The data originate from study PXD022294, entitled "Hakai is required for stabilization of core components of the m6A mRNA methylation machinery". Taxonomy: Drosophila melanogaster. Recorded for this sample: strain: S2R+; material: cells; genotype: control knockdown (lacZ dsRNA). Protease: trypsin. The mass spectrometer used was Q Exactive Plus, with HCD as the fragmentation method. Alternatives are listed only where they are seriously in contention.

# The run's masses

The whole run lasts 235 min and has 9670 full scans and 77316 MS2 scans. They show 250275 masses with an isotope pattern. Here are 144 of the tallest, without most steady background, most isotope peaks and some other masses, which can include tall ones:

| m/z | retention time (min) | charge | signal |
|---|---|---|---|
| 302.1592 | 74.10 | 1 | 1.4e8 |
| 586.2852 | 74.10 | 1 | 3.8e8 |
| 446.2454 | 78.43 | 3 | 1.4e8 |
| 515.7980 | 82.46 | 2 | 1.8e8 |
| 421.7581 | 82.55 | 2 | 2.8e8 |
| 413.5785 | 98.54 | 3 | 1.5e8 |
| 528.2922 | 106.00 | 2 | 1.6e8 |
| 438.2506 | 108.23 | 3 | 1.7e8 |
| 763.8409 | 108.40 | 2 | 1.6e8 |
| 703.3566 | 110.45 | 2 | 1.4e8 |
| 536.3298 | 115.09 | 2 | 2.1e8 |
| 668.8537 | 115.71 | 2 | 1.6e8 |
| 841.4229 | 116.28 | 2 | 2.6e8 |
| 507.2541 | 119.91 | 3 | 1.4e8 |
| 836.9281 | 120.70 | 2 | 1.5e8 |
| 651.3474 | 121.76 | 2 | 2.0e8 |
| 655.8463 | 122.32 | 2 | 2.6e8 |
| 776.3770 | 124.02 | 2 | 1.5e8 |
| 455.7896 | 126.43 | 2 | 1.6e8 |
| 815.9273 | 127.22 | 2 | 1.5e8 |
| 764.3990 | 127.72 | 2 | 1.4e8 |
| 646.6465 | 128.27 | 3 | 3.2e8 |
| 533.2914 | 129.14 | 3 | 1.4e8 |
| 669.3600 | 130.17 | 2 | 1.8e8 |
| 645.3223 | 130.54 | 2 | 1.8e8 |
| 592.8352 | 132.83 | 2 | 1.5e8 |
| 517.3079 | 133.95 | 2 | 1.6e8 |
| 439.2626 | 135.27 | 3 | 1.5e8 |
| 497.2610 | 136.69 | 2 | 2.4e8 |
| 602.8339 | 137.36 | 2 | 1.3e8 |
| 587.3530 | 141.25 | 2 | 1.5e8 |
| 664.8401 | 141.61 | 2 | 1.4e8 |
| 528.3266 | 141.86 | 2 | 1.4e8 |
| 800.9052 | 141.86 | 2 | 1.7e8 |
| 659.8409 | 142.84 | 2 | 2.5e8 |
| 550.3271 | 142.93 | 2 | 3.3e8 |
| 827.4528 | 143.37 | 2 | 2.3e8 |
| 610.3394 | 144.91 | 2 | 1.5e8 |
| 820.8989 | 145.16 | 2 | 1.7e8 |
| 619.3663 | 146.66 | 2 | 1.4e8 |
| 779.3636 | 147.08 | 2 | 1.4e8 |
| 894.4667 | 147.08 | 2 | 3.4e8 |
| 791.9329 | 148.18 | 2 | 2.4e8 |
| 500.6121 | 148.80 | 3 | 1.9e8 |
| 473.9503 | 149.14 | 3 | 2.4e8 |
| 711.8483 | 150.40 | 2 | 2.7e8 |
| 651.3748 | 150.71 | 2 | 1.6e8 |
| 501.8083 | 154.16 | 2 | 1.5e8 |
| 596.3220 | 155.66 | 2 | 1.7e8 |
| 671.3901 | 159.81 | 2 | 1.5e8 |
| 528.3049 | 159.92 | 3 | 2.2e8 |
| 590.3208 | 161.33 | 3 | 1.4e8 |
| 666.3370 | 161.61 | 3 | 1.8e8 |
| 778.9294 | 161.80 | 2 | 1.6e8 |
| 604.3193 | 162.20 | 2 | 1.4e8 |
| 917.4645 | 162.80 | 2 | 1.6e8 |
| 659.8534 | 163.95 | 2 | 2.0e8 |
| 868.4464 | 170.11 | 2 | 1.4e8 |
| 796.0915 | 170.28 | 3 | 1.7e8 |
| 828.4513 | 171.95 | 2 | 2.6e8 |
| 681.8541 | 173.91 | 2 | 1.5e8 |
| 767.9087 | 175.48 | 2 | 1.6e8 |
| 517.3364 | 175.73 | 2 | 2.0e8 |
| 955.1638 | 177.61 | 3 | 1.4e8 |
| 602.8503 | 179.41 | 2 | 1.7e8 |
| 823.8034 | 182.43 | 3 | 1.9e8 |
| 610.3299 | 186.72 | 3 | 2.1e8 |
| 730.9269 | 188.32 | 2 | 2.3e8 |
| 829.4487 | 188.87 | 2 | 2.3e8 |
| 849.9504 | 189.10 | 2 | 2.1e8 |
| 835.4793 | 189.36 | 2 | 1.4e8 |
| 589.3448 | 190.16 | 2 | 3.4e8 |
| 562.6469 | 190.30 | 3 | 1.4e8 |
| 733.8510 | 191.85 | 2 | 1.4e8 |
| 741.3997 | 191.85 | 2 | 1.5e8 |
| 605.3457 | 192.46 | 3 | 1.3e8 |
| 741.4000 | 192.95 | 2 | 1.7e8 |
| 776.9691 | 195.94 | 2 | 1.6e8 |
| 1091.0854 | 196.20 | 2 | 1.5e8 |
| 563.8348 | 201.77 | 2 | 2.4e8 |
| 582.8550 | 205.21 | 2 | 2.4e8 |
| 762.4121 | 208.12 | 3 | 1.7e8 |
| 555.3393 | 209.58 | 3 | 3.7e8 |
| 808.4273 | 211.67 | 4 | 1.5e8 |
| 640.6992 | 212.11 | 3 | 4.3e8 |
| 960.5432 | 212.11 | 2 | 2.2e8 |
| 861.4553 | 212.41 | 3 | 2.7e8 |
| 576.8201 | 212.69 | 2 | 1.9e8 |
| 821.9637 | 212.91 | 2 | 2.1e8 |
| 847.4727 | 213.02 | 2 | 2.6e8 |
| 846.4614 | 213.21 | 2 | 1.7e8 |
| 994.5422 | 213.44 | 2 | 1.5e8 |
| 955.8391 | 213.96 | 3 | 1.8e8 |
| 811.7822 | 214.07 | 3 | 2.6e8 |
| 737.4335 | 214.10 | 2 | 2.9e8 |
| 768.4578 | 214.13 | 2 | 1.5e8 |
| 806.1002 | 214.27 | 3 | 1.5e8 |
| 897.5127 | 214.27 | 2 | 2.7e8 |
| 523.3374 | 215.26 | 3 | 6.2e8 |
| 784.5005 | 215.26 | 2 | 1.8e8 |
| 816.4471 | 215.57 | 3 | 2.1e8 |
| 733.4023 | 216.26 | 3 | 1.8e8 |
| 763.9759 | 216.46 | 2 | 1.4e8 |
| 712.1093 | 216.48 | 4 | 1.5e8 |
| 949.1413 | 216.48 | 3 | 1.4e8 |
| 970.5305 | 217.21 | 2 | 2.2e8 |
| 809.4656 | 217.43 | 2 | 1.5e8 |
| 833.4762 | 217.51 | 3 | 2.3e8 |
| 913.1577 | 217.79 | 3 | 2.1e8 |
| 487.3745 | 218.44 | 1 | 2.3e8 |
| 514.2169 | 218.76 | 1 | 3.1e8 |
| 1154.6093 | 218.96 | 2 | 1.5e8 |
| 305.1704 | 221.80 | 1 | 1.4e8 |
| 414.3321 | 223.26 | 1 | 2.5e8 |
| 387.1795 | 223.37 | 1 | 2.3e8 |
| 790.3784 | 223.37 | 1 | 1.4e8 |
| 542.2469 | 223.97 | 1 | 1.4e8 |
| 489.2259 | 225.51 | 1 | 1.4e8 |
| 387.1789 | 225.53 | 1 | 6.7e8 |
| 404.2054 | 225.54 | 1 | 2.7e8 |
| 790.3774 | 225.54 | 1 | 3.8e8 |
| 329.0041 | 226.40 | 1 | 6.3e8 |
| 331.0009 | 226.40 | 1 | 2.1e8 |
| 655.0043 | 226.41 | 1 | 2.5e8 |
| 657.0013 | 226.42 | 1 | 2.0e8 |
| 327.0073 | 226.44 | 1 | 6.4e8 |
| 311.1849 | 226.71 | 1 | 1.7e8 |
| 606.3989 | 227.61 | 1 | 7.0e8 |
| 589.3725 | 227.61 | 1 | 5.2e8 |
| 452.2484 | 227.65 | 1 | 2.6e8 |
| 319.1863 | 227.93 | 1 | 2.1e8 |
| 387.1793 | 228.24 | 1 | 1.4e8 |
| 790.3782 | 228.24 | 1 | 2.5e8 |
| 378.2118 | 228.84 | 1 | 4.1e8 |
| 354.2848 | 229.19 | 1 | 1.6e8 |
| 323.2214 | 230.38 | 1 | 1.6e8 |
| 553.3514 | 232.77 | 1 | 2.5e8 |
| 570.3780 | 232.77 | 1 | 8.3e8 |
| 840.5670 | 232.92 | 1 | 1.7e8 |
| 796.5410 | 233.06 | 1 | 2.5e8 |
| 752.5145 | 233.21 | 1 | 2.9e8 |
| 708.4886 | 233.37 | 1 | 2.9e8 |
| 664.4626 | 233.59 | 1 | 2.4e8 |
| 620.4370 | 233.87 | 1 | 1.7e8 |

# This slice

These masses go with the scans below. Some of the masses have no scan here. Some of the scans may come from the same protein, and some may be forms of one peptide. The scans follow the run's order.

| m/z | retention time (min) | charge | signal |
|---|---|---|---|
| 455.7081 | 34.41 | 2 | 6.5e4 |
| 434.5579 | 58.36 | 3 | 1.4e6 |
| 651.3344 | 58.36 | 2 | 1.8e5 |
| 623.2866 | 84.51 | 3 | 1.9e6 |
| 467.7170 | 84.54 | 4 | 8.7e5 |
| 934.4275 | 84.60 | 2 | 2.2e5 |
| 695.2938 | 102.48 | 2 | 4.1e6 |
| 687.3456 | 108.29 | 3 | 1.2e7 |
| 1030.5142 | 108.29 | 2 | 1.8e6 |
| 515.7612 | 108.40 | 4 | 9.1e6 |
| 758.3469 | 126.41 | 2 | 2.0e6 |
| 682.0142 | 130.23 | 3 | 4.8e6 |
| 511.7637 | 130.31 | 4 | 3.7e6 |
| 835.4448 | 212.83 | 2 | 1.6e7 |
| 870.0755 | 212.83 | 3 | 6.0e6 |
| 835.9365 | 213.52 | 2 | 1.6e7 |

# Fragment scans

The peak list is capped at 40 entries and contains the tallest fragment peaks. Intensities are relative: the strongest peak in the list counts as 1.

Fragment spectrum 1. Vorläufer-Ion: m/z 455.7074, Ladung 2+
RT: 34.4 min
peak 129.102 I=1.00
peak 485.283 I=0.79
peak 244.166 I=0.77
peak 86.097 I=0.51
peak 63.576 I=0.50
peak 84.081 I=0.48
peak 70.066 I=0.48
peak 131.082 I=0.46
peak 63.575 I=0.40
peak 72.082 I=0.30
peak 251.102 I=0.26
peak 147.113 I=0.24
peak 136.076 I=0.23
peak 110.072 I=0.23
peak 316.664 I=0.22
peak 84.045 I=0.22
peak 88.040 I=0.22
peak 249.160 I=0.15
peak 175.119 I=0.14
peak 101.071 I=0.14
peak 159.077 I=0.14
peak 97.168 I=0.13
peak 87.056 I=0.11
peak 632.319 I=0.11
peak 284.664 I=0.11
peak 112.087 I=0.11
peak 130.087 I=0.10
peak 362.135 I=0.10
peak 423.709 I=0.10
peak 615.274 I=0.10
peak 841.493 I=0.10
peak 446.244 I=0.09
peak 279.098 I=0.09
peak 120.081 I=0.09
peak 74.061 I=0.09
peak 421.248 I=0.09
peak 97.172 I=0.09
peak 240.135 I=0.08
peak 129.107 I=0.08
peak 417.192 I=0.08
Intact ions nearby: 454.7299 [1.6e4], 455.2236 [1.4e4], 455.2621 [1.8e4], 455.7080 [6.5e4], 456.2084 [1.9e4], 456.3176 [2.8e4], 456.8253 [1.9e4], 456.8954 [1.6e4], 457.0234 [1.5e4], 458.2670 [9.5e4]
Peak annotations: 175.119 is y1 | 485.283 is y4 | 632.319 is y5 | 316.664 is y5++ | 279.098 is b2 | 284.664 is y5-CH4SO++ | 362.135 is b3-CH4SO | 88.040 is a1 | 251.102 is a2 | 423.709 is parent-CH4SO++ | 70.066 is imm. P | 72.082 is imm. V | 87.056 is imm. N | 112.087 is imm. R-NH3 | 136.076 is imm. Y
Leading candidate: DYM[Oxidation]PVNR (confidence 90%)
Protein: Dynein heavy chain, cytoplasmic (Dhc64C, P37276)

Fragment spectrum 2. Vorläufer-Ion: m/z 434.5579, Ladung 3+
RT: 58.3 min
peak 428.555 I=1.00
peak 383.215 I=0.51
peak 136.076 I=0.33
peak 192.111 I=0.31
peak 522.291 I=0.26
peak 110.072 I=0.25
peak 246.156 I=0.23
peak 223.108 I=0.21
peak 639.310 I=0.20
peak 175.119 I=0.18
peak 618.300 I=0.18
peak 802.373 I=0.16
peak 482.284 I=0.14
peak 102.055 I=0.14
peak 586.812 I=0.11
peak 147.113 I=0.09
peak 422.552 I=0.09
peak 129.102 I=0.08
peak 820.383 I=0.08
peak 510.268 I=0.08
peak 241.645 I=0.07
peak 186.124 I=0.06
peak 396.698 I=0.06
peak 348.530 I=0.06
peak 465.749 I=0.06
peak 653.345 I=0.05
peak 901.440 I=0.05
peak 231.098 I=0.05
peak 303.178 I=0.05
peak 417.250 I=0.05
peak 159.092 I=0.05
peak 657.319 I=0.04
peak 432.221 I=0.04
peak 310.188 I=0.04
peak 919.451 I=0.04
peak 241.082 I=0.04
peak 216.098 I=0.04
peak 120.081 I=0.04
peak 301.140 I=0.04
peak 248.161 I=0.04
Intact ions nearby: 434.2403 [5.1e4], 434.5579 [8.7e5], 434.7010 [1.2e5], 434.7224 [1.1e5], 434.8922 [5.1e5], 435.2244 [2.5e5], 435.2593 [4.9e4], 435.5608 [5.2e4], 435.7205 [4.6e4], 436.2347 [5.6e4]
Peak annotations: 175.119 is y1 | 246.156 is y2 | 383.215 is y3 | 192.111 is y3++ | 482.284 is y4 | 241.645 is y4++ | 465.749 is y7++ | 522.291 is y8++ | 348.530 is y8+++ | 586.812 is y9++ | 657.319 is b5 | 820.383 is b6 | 919.451 is b7 | 241.082 is b2-H2O | 510.268 is b4-H2O | 639.310 is b5-H2O | 802.373 is b6-H2O | 901.440 is b7-H2O | 102.055 is a1 | 231.098 is a2 | 428.555 is parent-H2O+++ | 110.072 is imm. H | 136.076 is imm. Y
Leading candidate: EELREYVHAR (confidence 99%)
Protein: Dynein heavy chain, cytoplasmic (Dhc64C, P37276)

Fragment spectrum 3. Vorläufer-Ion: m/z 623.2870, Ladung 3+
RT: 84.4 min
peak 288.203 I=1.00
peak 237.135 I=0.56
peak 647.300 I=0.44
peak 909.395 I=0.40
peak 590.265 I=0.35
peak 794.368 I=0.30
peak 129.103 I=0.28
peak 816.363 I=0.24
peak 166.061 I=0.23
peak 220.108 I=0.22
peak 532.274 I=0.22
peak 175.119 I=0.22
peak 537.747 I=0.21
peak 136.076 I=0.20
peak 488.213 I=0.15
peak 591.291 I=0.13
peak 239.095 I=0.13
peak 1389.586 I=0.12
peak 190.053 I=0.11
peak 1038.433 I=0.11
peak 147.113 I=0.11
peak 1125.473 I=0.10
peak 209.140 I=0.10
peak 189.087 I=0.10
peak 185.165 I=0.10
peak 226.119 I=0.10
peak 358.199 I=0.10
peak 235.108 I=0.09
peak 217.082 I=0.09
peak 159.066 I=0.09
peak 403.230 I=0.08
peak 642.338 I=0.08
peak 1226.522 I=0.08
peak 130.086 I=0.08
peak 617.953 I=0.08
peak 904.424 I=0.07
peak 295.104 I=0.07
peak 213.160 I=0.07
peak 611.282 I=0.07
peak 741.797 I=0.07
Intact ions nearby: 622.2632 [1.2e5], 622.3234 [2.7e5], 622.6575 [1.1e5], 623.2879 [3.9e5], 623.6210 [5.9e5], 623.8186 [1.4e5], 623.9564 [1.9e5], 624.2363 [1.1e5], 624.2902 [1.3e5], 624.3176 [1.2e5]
Peak annotations: 175.119 is y1 | 288.203 is y2 | 403.230 is y3 | 532.274 is y4 | 647.300 is y5 | 794.368 is y6 | 909.395 is y7 | 1038.433 is y8 | 1125.473 is y9 | 1226.522 is y10 | 1389.586 is y11 | 816.363 is y13++ | 590.265 is y14+++ | 237.135 is b2 | 642.338 is b5 | 537.747 is b9++ | 611.282 is b10++ | 209.140 is a2 | 189.087 is TS internal | 217.082 is SE internal | 136.076 is imm. Y
Leading candidate: VHNKYTSEDFDEDLR (confidence 99%)
Protein: Dynein heavy chain, cytoplasmic (Dhc64C, P37276)

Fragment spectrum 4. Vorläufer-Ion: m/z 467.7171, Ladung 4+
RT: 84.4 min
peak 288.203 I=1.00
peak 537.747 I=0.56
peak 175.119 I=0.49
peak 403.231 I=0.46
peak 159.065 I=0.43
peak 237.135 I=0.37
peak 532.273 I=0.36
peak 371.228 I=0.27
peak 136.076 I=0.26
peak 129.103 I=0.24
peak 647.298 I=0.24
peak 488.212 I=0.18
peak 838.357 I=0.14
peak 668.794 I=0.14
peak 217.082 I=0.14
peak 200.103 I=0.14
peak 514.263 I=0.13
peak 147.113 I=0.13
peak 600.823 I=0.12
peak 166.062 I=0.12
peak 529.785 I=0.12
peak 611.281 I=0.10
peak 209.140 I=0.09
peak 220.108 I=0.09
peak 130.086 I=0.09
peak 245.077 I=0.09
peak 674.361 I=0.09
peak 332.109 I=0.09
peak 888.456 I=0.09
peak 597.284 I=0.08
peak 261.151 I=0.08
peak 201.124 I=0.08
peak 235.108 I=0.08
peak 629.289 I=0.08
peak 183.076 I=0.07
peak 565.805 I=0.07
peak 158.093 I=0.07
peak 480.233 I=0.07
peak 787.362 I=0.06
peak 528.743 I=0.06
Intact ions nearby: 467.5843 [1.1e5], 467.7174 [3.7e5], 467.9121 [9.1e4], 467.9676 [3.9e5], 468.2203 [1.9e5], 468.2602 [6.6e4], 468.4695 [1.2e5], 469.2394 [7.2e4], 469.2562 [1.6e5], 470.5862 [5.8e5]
Same neutral mass as scan 3, at another charge and at about the same time. The peaks in common include that scan's b2, b9++, b10++, y1, y2, y3, y4 and y5.
Peak annotations: 175.119 is y1 | 288.203 is y2 | 403.231 is y3 | 532.273 is y4 | 647.298 is y5 | 237.135 is b2 | 480.233 is b8++ | 537.747 is b9++ | 611.281 is b10++ | 668.794 is b11++ | 158.093 is y1-NH3 | 514.263 is y4-H2O | 629.289 is y5-H2O | 528.743 is b9-H2O++ | 209.140 is a2 | 217.082 is SE internal | 245.077 is ED internal | 332.109 is SED internal | 136.076 is imm. Y
Leading candidate: VHNKYTSEDFDEDLR (confidence 99%)
Protein: Dynein heavy chain, cytoplasmic (Dhc64C, P37276)

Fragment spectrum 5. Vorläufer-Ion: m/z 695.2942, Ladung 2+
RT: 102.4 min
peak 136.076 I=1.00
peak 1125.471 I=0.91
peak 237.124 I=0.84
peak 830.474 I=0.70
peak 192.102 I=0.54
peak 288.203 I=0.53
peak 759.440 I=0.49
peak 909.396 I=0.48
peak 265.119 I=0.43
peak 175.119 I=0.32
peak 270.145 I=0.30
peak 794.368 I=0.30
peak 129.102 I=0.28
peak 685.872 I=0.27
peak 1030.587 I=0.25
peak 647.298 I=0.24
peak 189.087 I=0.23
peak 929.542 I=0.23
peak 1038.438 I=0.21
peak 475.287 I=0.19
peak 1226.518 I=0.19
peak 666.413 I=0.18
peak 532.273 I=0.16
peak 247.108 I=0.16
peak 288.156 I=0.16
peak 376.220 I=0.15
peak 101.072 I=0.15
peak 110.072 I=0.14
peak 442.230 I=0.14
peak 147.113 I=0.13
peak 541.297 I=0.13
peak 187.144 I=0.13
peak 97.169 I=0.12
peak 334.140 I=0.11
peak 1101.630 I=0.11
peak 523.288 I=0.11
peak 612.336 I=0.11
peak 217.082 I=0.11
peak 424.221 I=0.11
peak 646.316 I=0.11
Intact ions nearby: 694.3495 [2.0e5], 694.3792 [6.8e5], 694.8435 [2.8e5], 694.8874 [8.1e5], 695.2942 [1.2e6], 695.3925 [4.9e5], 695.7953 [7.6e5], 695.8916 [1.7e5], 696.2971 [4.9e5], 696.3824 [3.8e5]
Against scan 3, the neutral mass is about 478.27 Da lighter. Shared peaks include scan 3's y2, y4, y5, y6, y7, y8, y9 and y10.
Peak annotations: 175.119 is y1 | 288.203 is y2 | 532.273 is y4 | 647.298 is y5 | 794.368 is y6 | 909.396 is y7 | 1038.438 is y8 | 1125.471 is y9 | 1226.518 is y10 | 265.119 is b2 | 247.108 is b2-H2O | 334.140 is b3-H2O | 237.124 is a2 | 217.082 is SE internal | 136.076 is imm. Y
Leading candidate: YTSEDFDEDLR (confidence 99%)
Protein: Dynein heavy chain, cytoplasmic (Dhc64C, P37276)
Probably co-isolated: TSVATVAGGAVVGATK, 2+, precursor 694.89. Ions: 147.113 is y1 | 189.087 is b2 | 288.156 is b3 | 376.220 is y4 | 475.287 is y5 | 759.440 is y9 | 830.474 is y10 | 929.542 is y11 | 1030.587 is y12 | 1101.630 is y13

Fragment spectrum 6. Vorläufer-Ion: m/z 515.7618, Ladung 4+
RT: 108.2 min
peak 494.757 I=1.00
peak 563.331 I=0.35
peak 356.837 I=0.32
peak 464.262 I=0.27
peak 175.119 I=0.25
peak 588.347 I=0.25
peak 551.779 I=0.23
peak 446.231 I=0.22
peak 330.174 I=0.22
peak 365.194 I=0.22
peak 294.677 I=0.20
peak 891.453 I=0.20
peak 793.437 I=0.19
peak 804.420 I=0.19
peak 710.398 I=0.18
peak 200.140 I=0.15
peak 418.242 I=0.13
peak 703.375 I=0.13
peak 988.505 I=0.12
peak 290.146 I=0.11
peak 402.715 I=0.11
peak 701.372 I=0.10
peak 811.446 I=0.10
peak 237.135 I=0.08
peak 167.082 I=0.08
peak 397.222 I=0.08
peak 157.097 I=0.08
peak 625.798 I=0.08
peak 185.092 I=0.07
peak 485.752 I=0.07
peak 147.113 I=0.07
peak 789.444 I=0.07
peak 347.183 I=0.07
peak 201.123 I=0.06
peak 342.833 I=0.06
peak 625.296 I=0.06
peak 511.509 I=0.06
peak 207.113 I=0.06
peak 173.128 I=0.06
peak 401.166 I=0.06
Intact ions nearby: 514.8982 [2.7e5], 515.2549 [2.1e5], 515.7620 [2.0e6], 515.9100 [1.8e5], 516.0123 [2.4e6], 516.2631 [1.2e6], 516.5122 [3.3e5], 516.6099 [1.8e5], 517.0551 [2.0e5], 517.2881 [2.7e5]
Peak annotations: 175.119 is y1 | 290.146 is y2 | 418.242 is y3 | 588.347 is y5 | 294.677 is y5++ | 703.375 is y6 | 804.420 is y7 | 402.715 is y7++ | 891.453 is y8 | 446.231 is y8++ | 988.505 is y9 | 494.757 is y9++ | 330.174 is y9+++ | 551.779 is y10++ | 625.296 is y11++ | 365.194 is b3 | 464.262 is b4 | 563.331 is b5 | 710.398 is b6 | 811.446 is b7 | 485.752 is y9-H2O++ | 347.183 is b3-H2O | 793.437 is b7-H2O | 397.222 is b7-H2O++ | 200.140 is a2 | 511.509 is parent-NH3++++ | 157.097 is PS-CO internal | 167.082 is PS-H2O internal | 185.092 is PS internal | 237.135 is HV internal | 401.166 is PSTD internal | 625.798 is y11++ iso1
Leading candidate: NLHVVFTM[Oxidation]NPSTDGLKDR (confidence 99%)
Protein: Dynein heavy chain, cytoplasmic (Dhc64C, P37276)

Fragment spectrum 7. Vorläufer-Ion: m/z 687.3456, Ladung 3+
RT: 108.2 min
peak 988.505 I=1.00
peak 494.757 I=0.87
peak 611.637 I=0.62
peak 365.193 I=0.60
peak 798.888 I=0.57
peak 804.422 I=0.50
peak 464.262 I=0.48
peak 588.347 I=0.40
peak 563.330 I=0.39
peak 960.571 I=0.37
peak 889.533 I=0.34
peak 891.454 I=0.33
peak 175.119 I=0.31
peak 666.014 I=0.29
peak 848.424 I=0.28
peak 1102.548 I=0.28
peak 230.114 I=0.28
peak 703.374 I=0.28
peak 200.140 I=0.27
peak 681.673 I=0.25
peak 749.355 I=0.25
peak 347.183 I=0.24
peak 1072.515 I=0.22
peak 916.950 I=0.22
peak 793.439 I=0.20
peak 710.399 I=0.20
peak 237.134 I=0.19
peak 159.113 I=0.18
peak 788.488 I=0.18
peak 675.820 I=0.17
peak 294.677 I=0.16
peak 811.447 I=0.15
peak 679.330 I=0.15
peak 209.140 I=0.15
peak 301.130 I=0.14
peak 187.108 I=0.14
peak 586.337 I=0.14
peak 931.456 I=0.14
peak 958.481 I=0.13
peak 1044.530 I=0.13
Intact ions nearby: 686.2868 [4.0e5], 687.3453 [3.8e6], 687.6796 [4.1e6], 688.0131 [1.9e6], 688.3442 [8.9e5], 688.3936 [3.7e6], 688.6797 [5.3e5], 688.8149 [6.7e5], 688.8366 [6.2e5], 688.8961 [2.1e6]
Same neutral mass as scan 6, in a different charge state and at about the same time. Shared peaks include scan 6's y1, y5, y5++, y6, y7, y8, y9 and y9++.
Peak annotations: 175.119 is y1 | 588.347 is y5 | 294.677 is y5++ | 703.374 is y6 | 804.422 is y7 | 891.454 is y8 | 988.505 is y9 | 494.757 is y9++ | 1102.548 is y10 | 675.820 is y12++ | 749.355 is y13++ | 798.888 is y14++ | 848.424 is y15++ | 916.950 is y16++ | 611.637 is y16+++ | 365.193 is b3 | 464.262 is b4 | 563.330 is b5 | 710.399 is b6 | 811.447 is b7 | 958.481 is b8 | 1072.515 is b9 | 679.330 is b12++ | 347.183 is b3-H2O | 793.439 is b7-H2O | 200.140 is a2 | 1044.530 is a9 | 666.014 is parent-CH4SO+++ | 681.673 is parent-NH3+++ | 209.140 is HV-CO internal | 237.134 is HV internal
Leading candidate: NLHVVFTM[Oxidation]NPSTDGLKDR (confidence 99%)
Protein: Dynein heavy chain, cytoplasmic (Dhc64C, P37276)

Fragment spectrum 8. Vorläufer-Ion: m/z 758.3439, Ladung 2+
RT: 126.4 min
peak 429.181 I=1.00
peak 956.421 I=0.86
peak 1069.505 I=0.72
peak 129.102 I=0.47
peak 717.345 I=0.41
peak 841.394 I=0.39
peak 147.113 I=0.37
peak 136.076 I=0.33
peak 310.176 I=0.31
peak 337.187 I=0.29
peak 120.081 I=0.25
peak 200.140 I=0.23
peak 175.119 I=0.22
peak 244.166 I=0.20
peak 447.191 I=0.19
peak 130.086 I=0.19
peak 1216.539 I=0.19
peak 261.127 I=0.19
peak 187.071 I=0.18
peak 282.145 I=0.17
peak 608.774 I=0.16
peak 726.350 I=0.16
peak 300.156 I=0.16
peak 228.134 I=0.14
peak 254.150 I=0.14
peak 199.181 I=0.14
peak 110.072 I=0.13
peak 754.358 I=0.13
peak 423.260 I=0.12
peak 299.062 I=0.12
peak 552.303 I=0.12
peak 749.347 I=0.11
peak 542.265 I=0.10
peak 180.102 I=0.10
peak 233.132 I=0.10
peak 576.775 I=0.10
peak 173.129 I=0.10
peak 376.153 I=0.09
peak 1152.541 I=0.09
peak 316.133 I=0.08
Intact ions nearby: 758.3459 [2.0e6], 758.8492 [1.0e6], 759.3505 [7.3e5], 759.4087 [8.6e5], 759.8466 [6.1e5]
Peak annotations: 147.113 is y1 | 310.176 is y2 | 423.260 is y3 | 552.303 is y4 | 754.358 is y6 | 841.394 is y7 | 956.421 is y8 | 1069.505 is y9 | 1216.539 is y10 | 608.774 is y10++ | 187.071 is b2 | 300.156 is b3 | 447.191 is b4 | 129.102 is y1-H2O | 130.086 is y1-NH3 | 1152.541 is y10-CH4SO | 576.775 is y10-CH4SO++ | 282.145 is b3-H2O | 429.181 is b4-H2O | 542.265 is b5-H2O | 726.350 is parent-CH4SO++ | 749.347 is parent-H2O++ | 233.132 is LM[Oxidation]-CO internal | 261.127 is LM[Oxidation] internal | 376.153 is M[Oxidation]LD internal | 136.076 is imm. Y
Leading candidate: EGLM[Oxidation]LDSSDELYK (confidence 90%)
Protein: Dynein heavy chain, cytoplasmic (Dhc64C, P37276)

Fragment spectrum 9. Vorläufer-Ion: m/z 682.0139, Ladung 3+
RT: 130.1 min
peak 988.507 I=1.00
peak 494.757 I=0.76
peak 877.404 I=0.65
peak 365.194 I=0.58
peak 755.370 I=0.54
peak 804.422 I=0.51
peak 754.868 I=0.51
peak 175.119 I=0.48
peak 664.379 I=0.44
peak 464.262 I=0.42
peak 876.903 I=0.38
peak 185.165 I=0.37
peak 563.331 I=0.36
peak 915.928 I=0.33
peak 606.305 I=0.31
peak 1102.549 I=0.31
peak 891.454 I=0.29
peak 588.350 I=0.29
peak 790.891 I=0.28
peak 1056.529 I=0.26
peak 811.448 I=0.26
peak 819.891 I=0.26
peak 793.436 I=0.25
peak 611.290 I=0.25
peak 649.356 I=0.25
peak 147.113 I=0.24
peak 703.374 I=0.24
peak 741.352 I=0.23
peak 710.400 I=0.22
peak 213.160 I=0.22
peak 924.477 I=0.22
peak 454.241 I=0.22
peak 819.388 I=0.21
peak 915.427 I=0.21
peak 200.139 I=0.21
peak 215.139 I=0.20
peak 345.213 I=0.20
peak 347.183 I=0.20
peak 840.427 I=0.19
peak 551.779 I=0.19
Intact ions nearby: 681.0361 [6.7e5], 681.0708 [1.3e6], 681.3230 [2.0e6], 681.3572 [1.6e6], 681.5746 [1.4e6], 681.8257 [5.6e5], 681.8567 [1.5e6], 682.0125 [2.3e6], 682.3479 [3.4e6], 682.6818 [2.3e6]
Relative to scan 7, this peptide measures about 16.00 Da lighter. The peaks in common include scan 7's y1, y5, y6, y7, y8, y9, y9++ and y10. Moved by the same mass, divided by the ion's charge: that scan's b9 to 1056.529, y13++ to 741.352, y14++ to 790.891, y15++ to 840.427, y16+++ to 606.305.
Peak annotations: 175.119 is y1 | 588.350 is y5 | 703.374 is y6 | 804.422 is y7 | 891.454 is y8 | 988.507 is y9 | 494.757 is y9++ | 1102.549 is y10 | 551.779 is y10++ | 741.352 is y13++ | 790.891 is y14++ | 840.427 is y15++ | 606.305 is y16+++ | 365.194 is b3 | 464.262 is b4 | 563.331 is b5 | 710.400 is b6 | 811.448 is b7 | 1056.529 is b9 | 347.183 is b3-H2O | 793.436 is b7-H2O | 924.477 is b8-H2O | 200.139 is a2
Leading candidate: NLHVVFTMNPSTDGLKDR (confidence 99%)
Protein: Dynein heavy chain, cytoplasmic (Dhc64C, P37276)

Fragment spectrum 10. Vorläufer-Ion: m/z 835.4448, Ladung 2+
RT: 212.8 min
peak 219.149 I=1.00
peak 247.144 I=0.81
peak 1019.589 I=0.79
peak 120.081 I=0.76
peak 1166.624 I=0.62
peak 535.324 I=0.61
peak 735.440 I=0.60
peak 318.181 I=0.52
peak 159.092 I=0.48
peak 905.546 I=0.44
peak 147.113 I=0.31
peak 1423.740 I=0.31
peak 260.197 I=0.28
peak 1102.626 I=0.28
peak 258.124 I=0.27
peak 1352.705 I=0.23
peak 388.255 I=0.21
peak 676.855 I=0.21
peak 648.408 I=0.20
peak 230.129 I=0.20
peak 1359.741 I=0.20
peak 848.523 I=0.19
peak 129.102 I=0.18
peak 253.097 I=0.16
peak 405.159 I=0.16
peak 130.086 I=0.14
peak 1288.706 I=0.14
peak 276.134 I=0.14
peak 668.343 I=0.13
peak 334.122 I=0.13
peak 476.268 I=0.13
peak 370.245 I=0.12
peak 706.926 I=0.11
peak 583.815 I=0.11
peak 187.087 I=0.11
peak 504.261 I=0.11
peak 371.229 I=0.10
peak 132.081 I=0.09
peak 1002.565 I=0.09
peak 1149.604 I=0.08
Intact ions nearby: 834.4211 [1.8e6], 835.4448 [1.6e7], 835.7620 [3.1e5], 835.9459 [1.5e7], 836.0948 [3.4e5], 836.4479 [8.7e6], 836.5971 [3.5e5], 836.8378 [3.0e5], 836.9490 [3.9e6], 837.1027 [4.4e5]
Peak annotations: 147.113 is y1 | 260.197 is y2 | 388.255 is y3 | 535.324 is y4 | 648.408 is y5 | 735.440 is y6 | 848.523 is y7 | 905.546 is y8 | 1019.589 is y9 | 1166.624 is y10 | 583.815 is y10++ | 1352.705 is y11 | 676.855 is y11++ | 1423.740 is y12 | 247.144 is b2 | 318.181 is b3 | 504.261 is b4 | 129.102 is y1-H2O | 130.086 is y1-NH3 | 370.245 is y3-H2O | 371.229 is y3-NH3 | 1002.565 is y9-NH3 | 1102.626 is y10-CH4SO | 1149.604 is y10-NH3 | 1288.706 is y11-CH4SO | 668.343 is y11-NH3++ | 1359.741 is y12-CH4SO | 219.149 is a2 | 476.268 is a4 | 230.129 is AW-CO internal | 258.124 is AW internal | 276.134 is FQ internal | 334.122 is WM[Oxidation] internal | 405.159 is AWM[Oxidation] internal | 120.081 is imm. F | 159.092 is imm. W
Leading candidate: FVAWM[Oxidation]NGLSIFQIK (confidence 99%)
Protein: Dynein heavy chain, cytoplasmic (Dhc64C, P37276)

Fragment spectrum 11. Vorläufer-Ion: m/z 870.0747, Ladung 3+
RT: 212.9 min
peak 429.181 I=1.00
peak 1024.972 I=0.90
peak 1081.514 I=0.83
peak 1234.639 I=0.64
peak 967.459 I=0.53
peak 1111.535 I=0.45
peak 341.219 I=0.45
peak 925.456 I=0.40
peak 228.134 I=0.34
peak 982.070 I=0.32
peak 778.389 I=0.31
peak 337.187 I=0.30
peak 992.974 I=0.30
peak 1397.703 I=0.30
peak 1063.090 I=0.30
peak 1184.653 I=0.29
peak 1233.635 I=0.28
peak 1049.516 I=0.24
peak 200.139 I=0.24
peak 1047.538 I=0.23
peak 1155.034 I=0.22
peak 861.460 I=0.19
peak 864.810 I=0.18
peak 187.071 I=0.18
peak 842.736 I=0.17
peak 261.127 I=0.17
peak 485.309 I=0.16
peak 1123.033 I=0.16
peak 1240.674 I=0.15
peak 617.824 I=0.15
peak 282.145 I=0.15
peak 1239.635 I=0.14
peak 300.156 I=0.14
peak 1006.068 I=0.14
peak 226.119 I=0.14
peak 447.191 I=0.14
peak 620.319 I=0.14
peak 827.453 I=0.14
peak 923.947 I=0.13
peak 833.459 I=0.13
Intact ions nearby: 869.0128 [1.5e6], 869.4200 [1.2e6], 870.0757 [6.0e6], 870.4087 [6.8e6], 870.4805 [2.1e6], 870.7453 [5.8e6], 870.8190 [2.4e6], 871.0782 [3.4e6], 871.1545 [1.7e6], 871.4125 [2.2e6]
Against scan 8, the neutral mass is about 1092.53 Da heavier. The peaks in common include that scan's b2, b3 and b4. Shifted by that mass, divided by the ion's charge: that scan's y1 to 1239.635 (y9 here), y10++ to 1155.034 (y18++ here).
Peak annotations: 778.389 is y6 | 925.456 is y7 | 1111.535 is y8 | 1239.635 is y9 | 620.319 is y9++ | 923.947 is y14++ | 967.459 is y15++ | 1024.972 is y16++ | 1081.514 is y17++ | 1155.034 is y18++ | 187.071 is b2 | 300.156 is b3 | 447.191 is b4 | 861.460 is y7-CH4SO | 1047.538 is y8-CH4SO | 992.974 is y16-CH4SO++ | 1049.516 is y17-CH4SO++ | 1123.033 is y18-CH4SO++ | 282.145 is b3-H2O | 429.181 is b4-H2O | 200.139 is QV-CO internal | 228.134 is QV internal | 261.127 is LM[Oxidation] internal
Leading candidate: EGLM[Oxidation]LDSSDELYKWFTQQVM[Oxidation]R (confidence 99%)
Protein: Dynein heavy chain, cytoplasmic (Dhc64C, P37276)

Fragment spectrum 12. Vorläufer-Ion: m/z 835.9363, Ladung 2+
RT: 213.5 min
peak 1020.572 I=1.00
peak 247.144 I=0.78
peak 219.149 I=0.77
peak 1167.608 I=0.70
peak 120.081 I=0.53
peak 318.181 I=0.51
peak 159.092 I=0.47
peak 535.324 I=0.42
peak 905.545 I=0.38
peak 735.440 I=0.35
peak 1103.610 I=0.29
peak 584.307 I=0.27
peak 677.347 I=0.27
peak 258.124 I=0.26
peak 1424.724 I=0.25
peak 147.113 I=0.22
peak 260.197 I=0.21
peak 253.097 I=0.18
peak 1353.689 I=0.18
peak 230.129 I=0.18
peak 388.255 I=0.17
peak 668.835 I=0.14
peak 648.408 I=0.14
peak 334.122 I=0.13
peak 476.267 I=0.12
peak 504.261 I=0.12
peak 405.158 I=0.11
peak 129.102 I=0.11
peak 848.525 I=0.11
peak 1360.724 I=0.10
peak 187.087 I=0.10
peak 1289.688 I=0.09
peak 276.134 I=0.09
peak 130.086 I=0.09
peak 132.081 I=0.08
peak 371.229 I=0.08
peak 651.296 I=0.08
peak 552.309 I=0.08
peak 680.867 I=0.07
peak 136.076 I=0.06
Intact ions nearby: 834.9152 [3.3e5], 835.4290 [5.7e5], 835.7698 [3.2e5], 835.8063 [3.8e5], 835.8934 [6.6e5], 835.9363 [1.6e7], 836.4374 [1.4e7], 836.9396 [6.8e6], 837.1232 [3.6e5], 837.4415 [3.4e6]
Compared with scan 10, the neutral mass is about 0.98 Da heavier. Recurring here: scan 10's y1, y2, y3, y4, y5, y6, y7 and y8. Shifted by that mass, divided by the ion's charge: scan 10's y9 to 1020.572, y10 to 1167.608, y10++ to 584.307, y11 to 1353.689, y11++ to 677.347.
Peak annotations: 147.113 is y1 | 260.197 is y2 | 388.255 is y3 | 535.324 is y4 | 648.408 is y5 | 735.440 is y6 | 848.525 is y7 | 905.545 is y8 | 1020.572 is y9 | 1167.608 is y10 | 584.307 is y10++ | 1353.689 is y11 | 677.347 is y11++ | 1424.724 is y12 | 247.144 is b2 | 318.181 is b3 | 504.261 is b4 | 651.296 is b5 | 129.102 is y1-H2O | 130.086 is y1-NH3 | 371.229 is y3-NH3 | 1103.610 is y10-CH4SO | 552.309 is y10-CH4SO++ | 1289.688 is y11-CH4SO | 668.835 is y11-NH3++ | 1360.724 is y12-CH4SO | 219.149 is a2 | 476.267 is a4 | 230.129 is AW-CO internal | 258.124 is AW internal | 276.134 is FQ internal | 334.122 is WM[Oxidation] internal | 405.158 is AWM[Oxidation] internal | 120.081 is imm. F | 159.092 is imm. W
Leading candidate: FVAWM[Oxidation]N[Deamidated]GLSIFQIK (confidence 99%)
Protein: Dynein heavy chain, cytoplasmic (Dhc64C, P37276)

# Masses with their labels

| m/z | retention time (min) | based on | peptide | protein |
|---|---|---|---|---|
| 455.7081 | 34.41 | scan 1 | DYM[Oxidation]PVNR | Dhc64C |
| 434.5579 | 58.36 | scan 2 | EELREYVHAR | Dhc64C |
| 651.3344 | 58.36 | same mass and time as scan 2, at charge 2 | EELREYVHAR | Dhc64C |
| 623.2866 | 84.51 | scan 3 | VHNKYTSEDFDEDLR | Dhc64C |
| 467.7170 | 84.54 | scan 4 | VHNKYTSEDFDEDLR | Dhc64C |
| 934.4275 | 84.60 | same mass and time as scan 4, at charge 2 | VHNKYTSEDFDEDLR | Dhc64C |
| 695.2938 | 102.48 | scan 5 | YTSEDFDEDLR | Dhc64C |
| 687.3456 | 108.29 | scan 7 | NLHVVFTM[Oxidation]NPSTDGLKDR | Dhc64C |
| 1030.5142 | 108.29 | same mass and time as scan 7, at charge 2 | NLHVVFTM[Oxidation]NPSTDGLKDR | Dhc64C |
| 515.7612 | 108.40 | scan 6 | NLHVVFTM[Oxidation]NPSTDGLKDR | Dhc64C |
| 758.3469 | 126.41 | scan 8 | EGLM[Oxidation]LDSSDELYK | Dhc64C |
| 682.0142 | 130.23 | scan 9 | NLHVVFTMNPSTDGLKDR | Dhc64C |
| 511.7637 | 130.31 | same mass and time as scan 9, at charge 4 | NLHVVFTMNPSTDGLKDR | Dhc64C |
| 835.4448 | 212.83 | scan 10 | FVAWM[Oxidation]NGLSIFQIK | Dhc64C |
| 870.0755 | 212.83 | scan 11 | EGLM[Oxidation]LDSSDELYKWFTQQVM[Oxidation]R | Dhc64C |
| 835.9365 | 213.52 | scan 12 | FVAWM[Oxidation]N[Deamidated]GLSIFQIK | Dhc64C |

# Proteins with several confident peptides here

- Scans 1, 2, 3, 4, 5, 6, 7, 8, 9, 10, 11 and 12: 8 peptides of Dynein heavy chain, cytoplasmic (Dhc64C, P37276). These scans cover residues 2865-2881, 2934-2962 and 3025-3063 of its 4639 residues.